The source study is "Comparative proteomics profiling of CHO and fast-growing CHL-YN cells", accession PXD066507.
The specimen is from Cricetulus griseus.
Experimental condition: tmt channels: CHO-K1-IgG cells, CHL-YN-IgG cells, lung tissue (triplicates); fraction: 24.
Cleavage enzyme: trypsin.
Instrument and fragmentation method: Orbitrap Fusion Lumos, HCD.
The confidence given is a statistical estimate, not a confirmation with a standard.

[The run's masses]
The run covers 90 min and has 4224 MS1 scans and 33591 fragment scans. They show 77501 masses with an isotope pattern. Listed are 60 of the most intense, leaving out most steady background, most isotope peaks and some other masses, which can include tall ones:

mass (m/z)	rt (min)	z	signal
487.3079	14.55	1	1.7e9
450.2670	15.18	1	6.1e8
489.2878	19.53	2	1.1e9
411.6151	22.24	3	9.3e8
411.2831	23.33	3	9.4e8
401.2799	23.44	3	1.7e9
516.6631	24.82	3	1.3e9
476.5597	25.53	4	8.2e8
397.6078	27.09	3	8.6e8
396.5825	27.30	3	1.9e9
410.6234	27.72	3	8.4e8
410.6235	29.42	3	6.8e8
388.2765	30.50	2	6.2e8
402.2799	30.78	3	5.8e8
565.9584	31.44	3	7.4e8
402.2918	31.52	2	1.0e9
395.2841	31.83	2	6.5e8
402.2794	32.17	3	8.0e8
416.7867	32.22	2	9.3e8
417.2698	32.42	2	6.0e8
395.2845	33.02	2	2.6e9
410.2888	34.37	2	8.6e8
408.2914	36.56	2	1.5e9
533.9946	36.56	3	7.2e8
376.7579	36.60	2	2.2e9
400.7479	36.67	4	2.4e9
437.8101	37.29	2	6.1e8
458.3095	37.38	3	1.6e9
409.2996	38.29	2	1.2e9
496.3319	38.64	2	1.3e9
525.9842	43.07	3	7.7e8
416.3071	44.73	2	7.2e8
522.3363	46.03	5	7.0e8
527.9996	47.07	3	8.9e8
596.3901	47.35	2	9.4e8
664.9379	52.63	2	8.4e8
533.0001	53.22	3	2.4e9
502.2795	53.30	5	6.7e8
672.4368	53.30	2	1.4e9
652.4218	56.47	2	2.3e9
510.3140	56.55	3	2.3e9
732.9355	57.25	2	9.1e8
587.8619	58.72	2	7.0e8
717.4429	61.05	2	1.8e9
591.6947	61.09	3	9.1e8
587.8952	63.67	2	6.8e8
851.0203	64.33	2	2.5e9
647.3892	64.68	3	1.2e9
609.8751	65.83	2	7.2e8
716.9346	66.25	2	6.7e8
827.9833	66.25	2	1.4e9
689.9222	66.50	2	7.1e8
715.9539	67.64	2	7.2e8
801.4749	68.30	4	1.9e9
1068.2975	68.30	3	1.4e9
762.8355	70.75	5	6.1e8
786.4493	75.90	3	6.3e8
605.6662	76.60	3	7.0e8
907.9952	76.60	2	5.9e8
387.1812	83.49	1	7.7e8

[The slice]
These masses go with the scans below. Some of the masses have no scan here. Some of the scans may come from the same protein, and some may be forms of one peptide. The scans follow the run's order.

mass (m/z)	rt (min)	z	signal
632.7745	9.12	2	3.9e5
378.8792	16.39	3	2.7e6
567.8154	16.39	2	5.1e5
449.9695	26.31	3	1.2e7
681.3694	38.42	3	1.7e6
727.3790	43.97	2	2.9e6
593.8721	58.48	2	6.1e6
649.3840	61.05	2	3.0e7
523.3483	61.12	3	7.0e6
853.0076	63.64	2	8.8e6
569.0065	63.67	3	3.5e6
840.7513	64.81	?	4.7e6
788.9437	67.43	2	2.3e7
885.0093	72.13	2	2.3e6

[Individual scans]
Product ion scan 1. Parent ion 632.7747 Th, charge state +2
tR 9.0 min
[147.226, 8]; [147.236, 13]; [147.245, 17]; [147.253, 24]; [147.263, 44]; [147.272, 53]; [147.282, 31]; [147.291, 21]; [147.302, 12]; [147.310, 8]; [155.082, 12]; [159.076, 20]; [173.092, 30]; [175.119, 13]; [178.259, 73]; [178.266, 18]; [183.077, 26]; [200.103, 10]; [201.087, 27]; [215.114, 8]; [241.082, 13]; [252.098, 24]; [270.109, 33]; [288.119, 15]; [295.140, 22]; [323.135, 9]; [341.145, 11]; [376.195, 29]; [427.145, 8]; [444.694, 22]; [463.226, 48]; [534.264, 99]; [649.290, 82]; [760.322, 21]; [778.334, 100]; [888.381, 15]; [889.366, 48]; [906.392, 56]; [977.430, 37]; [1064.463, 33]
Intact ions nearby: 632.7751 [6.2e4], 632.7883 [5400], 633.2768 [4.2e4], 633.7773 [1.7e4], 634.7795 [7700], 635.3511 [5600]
Explained peaks:
AS internal: 159.076
a2: 173.092
y1: 175.119
b2-H2O: 183.077
AQ internal: 200.103
b2: 201.087
y2-NH3: 215.114
b3-H2O: 270.109
b3: 288.119
b4-H2O: 341.145
y4: 376.195
y9-H2O++: 444.694
y5: 463.226
y6: 534.264
y7: 649.290
y8-H2O: 760.322
y8: 778.334
y9-H2O: 888.381
y9: 906.392
y10: 977.430
y11: 1064.463
Peptide call: EASAQEDASGSGR [99%]
Source protein: Endoplasmic reticulum metallopeptidase 1 (Ermp1, A0A8C2MT03)

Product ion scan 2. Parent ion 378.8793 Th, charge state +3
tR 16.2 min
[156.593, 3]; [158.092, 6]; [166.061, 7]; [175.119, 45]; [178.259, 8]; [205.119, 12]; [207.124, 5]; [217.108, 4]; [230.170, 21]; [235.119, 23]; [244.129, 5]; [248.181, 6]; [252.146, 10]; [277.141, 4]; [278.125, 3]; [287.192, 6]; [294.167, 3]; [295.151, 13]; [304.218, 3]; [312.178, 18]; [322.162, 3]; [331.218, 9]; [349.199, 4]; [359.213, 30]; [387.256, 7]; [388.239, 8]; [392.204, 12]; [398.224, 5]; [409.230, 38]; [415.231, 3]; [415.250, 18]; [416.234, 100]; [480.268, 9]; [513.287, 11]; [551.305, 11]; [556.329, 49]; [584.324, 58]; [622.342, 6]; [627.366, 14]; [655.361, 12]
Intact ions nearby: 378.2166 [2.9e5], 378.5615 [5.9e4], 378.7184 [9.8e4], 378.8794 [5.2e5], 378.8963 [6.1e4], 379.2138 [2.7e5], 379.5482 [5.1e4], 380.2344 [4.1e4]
Explained peaks:
y2++: 156.593
y1-NH3: 158.092
y1: 175.119
y3++: 205.119
PH-CO internal: 207.124
whole tag: 230.170
PH internal: 235.119
y2-H2O: 294.167
y2-NH3: 295.151
y2: 312.178
a1: 331.218
b1: 359.213
a2: 388.239
y3-NH3: 392.204
b2-H2O: 398.224
y3: 409.230
b2: 416.234
y4: 480.268
b3: 513.287
y5: 551.305
a4: 556.329
b4: 584.324
y6: 622.342
a5: 627.366
b5: 655.361
Peptide call: (+229.16)-EGPAAAPHR [99%]
Source protein: Endoplasmic reticulum metallopeptidase 1 (Ermp1, A0A8C2MT03)

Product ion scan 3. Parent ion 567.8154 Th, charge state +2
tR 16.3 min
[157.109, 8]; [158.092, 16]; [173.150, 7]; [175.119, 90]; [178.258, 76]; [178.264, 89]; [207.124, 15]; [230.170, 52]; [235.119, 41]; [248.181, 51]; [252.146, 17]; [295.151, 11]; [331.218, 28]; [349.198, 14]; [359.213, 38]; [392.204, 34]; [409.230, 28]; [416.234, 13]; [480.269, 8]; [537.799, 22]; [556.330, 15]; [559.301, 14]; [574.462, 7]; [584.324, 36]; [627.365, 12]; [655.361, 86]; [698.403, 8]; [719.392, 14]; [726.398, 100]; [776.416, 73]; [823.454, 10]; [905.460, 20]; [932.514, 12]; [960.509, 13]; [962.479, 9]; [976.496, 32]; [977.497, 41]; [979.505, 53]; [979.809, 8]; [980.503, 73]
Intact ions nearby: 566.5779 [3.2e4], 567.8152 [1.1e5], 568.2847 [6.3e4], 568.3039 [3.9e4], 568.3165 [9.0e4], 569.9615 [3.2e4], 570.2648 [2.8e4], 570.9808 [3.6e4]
Same neutral mass as scan 2, in a different charge state and at about the same time. The peaks in common include scan 2's b1, b2, b4, b5, y1, y3 and y4.
Explained peaks:
y1-H2O: 157.109
y1-NH3: 158.092
y1: 175.119
PH-CO internal: 207.124
whole tag: 230.170
PH internal: 235.119
y2-NH3: 295.151
a1: 331.218
b1: 359.213
y3-NH3: 392.204
y3: 409.230
b2: 416.234
y4: 480.269
a4: 556.330
prec-NH3++: 559.301
b4: 584.324
a5: 627.365
b5: 655.361
a6: 698.403
y7: 719.392
b6: 726.398
y8: 776.416
b7: 823.454
a8: 932.514
b8: 960.509
Peptide call: (+229.16)-EGPAAAPHR [99%]
Source protein: Endoplasmic reticulum metallopeptidase 1 (Ermp1, A0A8C2MT03)

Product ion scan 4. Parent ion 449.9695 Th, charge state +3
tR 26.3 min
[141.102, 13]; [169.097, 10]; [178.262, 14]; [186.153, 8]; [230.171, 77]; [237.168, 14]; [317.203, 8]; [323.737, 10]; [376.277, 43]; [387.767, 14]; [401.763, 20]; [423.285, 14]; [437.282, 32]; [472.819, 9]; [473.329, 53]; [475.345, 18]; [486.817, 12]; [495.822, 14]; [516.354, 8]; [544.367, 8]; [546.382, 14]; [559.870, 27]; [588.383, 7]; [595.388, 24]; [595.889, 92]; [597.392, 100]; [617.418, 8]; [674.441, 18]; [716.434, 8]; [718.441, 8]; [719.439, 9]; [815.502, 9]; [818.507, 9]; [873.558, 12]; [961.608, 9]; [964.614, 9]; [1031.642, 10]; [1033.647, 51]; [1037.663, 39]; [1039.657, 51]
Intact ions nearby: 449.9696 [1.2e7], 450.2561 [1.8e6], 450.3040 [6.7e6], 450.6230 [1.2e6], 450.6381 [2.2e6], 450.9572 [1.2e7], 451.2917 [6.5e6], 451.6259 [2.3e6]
Explained peaks:
whole tag: 230.171
b1: 317.203
y1: 376.277
b4++: 401.763
b5++: 437.282
y2: 475.345
b6++: 486.817
y6++: 516.354
y3: 546.382
y4: 617.418
y5: 674.441
b5: 873.558
Peptide call: (+229.16)-SK(+229.16)GAAVK(+229.16) [99%]
Source protein: calcium/calmodulin-dependent protein kinase (LOC100752268, A0A8C2M8T2)

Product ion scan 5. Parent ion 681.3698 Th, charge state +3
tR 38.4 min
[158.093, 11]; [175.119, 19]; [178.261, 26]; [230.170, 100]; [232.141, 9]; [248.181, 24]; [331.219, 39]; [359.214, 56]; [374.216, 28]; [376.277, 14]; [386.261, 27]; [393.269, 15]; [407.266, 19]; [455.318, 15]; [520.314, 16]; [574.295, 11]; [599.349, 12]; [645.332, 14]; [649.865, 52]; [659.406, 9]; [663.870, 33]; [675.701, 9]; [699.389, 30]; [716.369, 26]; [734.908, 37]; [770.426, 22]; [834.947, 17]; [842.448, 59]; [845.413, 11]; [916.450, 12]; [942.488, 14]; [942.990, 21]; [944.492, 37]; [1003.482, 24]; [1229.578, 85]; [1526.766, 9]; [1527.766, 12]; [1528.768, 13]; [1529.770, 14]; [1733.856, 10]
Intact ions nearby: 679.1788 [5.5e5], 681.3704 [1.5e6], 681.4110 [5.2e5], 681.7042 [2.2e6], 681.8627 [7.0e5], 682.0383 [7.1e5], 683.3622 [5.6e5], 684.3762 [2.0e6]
Explained peaks:
y1-NH3: 158.093
y1: 175.119
whole tag: 230.170
y2: 232.141
a1: 331.219
b1: 359.214
y4: 374.216
b3++: 407.266
PK(+229.16) internal: 455.318
b5++: 520.314
y6: 574.295
b7++: 599.349
y7: 645.332
b8++: 663.870
prec-NH3+++: 675.701
b9++: 699.389
y8: 716.369
b10++: 734.908
b11++: 770.426
b12++: 834.947
y15++: 842.448
y9: 845.413
y10: 916.450
y11: 1003.482
y13: 1229.578
Peptide call: (+229.16)-EPK(+229.16)PESAEAAAEAAGR [99%]
Source protein: ATP-dependent RNA helicase (Ddx51, A0A3L7HMZ7)

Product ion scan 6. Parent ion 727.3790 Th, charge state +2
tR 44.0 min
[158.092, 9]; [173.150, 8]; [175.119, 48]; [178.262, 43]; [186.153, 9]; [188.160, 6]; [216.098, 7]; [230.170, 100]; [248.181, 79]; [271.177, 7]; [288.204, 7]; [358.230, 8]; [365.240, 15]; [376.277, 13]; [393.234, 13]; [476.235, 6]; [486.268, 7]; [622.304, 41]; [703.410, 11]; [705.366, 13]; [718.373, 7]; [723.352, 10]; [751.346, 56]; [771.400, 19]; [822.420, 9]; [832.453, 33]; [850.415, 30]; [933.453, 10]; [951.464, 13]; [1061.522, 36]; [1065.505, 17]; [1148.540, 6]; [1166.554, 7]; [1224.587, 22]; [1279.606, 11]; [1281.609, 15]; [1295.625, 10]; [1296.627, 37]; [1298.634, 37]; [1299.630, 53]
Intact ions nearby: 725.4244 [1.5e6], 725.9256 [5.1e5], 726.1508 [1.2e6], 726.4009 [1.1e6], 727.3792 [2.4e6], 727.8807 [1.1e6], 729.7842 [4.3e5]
Explained peaks:
y1-NH3: 158.092
y1: 175.119
TN internal: 216.098
whole tag: 230.170
y2-NH3: 271.177
y2: 288.204
a1: 365.240
b1: 393.234
y4-NH3: 486.268
b4: 622.304
y6: 703.410
prec-H2O++: 718.373
a5: 723.352
b5: 751.346
a6: 822.420
y7: 832.453
b6: 850.415
b7-H2O: 933.453
b7: 951.464
y10: 1061.522
b8: 1065.505
b9-H2O: 1148.540
b9: 1166.554
Peptide call: (+229.16)-YGGDEVTNTLR [99%]
Source protein: Rhotekin (Rtkn, A0A8C2MQ07)

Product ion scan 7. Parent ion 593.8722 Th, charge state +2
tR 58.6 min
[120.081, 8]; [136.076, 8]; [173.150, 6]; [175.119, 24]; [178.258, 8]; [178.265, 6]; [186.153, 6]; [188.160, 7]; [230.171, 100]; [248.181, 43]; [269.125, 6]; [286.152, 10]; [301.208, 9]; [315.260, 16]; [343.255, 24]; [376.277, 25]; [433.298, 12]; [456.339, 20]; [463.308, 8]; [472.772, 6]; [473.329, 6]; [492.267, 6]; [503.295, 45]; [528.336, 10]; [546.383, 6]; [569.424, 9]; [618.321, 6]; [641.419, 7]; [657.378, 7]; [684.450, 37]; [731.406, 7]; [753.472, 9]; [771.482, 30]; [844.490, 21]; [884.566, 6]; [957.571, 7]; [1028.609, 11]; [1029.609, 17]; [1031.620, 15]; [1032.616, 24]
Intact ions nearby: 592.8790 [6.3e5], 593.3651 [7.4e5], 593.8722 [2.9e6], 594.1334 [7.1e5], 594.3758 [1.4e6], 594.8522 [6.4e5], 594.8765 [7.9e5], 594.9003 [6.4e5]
Explained peaks:
y1: 175.119
whole tag: 230.171
y2-NH3: 286.152
a1: 315.260
b1: 343.255
b2: 456.339
y4: 503.295
b3: 569.424
y5: 618.321
b4: 684.450
y6: 731.406
b5-H2O: 753.472
b5: 771.482
y7: 844.490
b6: 884.566
Peptide call: (+229.16)-ILIDSIQR [99%]
Source protein: Endoplasmic reticulum metallopeptidase 1 (Ermp1, A0A8C2MT03)

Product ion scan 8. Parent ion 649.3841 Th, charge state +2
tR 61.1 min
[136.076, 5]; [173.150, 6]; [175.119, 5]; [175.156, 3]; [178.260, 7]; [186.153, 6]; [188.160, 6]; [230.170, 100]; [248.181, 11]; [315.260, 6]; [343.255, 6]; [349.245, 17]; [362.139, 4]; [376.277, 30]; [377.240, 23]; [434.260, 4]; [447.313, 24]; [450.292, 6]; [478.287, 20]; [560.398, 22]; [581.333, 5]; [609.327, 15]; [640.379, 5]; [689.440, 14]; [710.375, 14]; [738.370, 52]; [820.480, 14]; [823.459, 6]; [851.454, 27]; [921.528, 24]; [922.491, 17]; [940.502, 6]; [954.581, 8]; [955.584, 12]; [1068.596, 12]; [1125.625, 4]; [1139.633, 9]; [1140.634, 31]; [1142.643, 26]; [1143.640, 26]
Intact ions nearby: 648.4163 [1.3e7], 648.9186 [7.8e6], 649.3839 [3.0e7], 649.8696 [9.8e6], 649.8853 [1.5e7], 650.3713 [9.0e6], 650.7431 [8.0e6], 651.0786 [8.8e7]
Explained peaks:
whole tag: 230.170
a1: 349.245
TME internal: 362.139
y1: 376.277
b1: 377.240
y2: 447.313
a2: 450.292
b2: 478.287
y3: 560.398
a3: 581.333
b3: 609.327
prec-H2O++: 640.379
y4: 689.440
a4: 710.375
b4: 738.370
y5: 820.480
a5: 823.459
b5: 851.454
y6: 921.528
b6: 922.491
Peptide call: (+229.16)-FTMELAK(+229.16) [99%]
Source protein: Glutamate dehydrogenase 1, mitochondrial (Glud1, A0A8C2MML4)

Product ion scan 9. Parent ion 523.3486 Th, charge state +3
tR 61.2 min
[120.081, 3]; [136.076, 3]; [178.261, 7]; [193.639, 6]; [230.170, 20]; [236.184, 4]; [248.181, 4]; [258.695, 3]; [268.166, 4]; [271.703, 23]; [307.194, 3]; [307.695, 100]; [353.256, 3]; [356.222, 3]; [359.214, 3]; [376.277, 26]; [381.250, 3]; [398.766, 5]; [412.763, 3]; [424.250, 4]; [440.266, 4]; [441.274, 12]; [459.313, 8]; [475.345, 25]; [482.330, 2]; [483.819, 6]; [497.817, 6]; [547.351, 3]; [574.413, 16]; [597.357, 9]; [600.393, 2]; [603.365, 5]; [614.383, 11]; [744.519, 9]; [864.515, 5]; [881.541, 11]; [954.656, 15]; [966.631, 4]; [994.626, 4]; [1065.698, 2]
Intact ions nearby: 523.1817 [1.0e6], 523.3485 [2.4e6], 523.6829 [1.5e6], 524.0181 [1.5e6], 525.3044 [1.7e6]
Explained peaks:
b1++: 193.639
whole tag: 230.170
PLG internal: 268.166
b3++: 307.695
b4++: 356.222
y1: 376.277
PLGI internal: 381.250
b5++: 412.763
b6++: 441.274
y2: 475.345
b2-NH3: 482.330
b7++: 497.817
b8++: 547.351
y3: 574.413
b3-NH3: 597.357
b3: 614.383
y5: 744.519
b6-NH3: 864.515
b6: 881.541
y7: 954.656
a7: 966.631
b7: 994.626
Peptide call: (+229.16)-RLDPLGIVVK(+229.16) [99%]
Source protein: Activating signal cointegrator 1 complex subunit 3 (Ascc3, A0A8C2LCW6)

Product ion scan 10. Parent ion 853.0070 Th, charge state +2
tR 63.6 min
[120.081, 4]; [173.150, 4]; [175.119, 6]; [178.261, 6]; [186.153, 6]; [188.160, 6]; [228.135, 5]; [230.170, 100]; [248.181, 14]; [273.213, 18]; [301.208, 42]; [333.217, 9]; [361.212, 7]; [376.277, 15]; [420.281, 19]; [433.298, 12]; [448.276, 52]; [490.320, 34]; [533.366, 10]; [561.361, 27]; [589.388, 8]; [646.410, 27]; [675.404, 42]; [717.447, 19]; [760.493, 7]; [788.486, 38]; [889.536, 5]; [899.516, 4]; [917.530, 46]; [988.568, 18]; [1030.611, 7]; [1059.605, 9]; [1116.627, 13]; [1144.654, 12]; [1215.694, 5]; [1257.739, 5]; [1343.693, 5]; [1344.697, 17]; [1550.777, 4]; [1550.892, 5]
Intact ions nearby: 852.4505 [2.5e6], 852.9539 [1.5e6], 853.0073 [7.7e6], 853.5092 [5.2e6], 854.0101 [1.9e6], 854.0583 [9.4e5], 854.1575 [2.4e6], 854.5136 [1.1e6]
Explained peaks:
immonium F: 120.081
IN internal: 228.135
whole tag: 230.170
a1: 273.213
b1: 301.208
y1: 376.277
a2: 420.281
y2: 433.298
b2: 448.276
y3: 490.320
a3: 533.366
b3: 561.361
y4: 589.388
y5: 646.410
b4: 675.404
y6: 717.447
a5: 760.493
b5: 788.486
a6: 889.536
b6-H2O: 899.516
b6: 917.530
b7: 988.568
y9: 1030.611
b8: 1059.605
b9: 1116.627
y10: 1144.654
b10: 1215.694
y11: 1257.739
Peptide call: (+229.16)-AFINLEAAGVGGK(+229.16) [99%]
Source protein: Endoplasmic reticulum metallopeptidase 1 (Ermp1, A0A8C2MT03)

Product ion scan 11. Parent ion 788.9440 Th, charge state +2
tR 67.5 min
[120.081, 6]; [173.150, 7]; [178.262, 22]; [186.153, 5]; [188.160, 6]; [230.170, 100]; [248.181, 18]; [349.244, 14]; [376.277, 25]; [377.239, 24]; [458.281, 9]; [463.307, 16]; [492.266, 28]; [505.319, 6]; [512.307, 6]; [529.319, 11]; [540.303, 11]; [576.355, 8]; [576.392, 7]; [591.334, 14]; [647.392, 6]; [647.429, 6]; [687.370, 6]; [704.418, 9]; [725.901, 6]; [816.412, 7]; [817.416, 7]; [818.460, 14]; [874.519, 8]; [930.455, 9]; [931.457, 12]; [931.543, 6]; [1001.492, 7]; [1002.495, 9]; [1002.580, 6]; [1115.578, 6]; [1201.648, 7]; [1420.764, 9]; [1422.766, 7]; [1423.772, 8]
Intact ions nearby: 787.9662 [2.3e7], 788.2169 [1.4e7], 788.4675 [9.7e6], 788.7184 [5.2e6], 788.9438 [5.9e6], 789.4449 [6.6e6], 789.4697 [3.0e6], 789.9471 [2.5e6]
Explained peaks:
immonium F: 120.081
whole tag: 230.170
a1: 349.244
y1: 376.277
b1: 377.239
y2: 463.307
a2: 512.307
b2: 540.303
y3: 576.392
y4: 647.429
b3: 687.370
b4: 816.412
b5: 930.455
b6: 1001.492
b6 isotope: 1002.495
Peptide call: (+229.16)-FYFENALSK(+229.16) [99%]
Source protein: calcium/calmodulin-dependent protein kinase (LOC100752268, A0A8C2M8T2)

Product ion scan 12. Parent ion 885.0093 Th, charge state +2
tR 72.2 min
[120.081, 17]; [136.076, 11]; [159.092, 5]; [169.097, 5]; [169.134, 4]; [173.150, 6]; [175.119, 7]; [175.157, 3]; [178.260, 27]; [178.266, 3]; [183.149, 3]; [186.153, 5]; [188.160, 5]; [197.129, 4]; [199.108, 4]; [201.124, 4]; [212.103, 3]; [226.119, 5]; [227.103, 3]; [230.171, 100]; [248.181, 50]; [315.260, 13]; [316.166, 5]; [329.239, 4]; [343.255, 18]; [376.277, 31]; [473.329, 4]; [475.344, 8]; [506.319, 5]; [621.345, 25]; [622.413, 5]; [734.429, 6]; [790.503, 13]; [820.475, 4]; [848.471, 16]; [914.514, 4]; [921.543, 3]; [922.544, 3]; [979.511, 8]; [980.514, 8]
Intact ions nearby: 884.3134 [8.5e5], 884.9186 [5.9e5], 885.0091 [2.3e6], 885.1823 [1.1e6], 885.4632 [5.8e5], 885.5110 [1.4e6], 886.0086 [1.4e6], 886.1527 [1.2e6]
Explained peaks:
immonium F: 120.081
immonium Y: 136.076
whole tag: 230.171
a1: 315.260
PAF internal: 316.166
b1: 343.255
y1: 376.277
y2: 475.344
b2: 506.319
b3: 621.345
y3: 622.413
b4: 734.429
y5: 790.503
a5: 820.475
b5: 848.471
y6: 921.543
y6 isotope: 922.544
b6: 979.511
b6 isotope: 980.514
Peptide call: (+229.16)-LYDLNMPAFVK(+229.16) [99%]
Source protein: Cytoplasmic protein (Nck1, A0A8C2LS35)

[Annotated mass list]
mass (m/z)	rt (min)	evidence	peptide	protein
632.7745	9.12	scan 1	EASAQEDASGSGR	Ermp1
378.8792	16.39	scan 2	(+229.16)-EGPAAAPHR	Ermp1
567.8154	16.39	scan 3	(+229.16)-EGPAAAPHR	Ermp1
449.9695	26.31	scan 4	(+229.16)-SK(+229.16)GAAVK(+229.16)	calcium/calmodulin-dependent protein kinase (A0A8C2M8T2)
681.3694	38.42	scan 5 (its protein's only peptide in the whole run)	(+229.16)-EPK(+229.16)PESAEAAAEAAGR	Ddx51 (rests on one peptide)
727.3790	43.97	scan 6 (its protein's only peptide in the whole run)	(+229.16)-YGGDEVTNTLR	Rtkn (rests on one peptide)
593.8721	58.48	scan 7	(+229.16)-ILIDSIQR	Ermp1
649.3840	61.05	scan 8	(+229.16)-FTMELAK(+229.16)	Glud1
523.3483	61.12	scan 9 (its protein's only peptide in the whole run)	(+229.16)-RLDPLGIVVK(+229.16)	Ascc3 (rests on one peptide)
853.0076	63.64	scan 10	(+229.16)-AFINLEAAGVGGK(+229.16)	Ermp1
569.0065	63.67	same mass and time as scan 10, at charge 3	(+229.16)-AFINLEAAGVGGK(+229.16)	Ermp1
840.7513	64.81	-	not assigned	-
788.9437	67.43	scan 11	(+229.16)-FYFENALSK(+229.16)	calcium/calmodulin-dependent protein kinase (A0A8C2M8T2)
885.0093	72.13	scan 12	(+229.16)-LYDLNMPAFVK(+229.16)	Nck1

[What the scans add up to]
- Scans 1, 2, 3, 7 and 10: 4 peptides of Endoplasmic reticulum metallopeptidase 1 (Ermp1, A0A8C2MT03). These scans cover residues 21-29, 32-44, 268-280 and 358-365 of its 899 residues.
- Scans 4 and 11: 2 peptides of calcium/calmodulin-dependent protein kinase (LOC100752268, A0A8C2M8T2). These scans cover residues 148-154 and 431-439 of its 512 residues.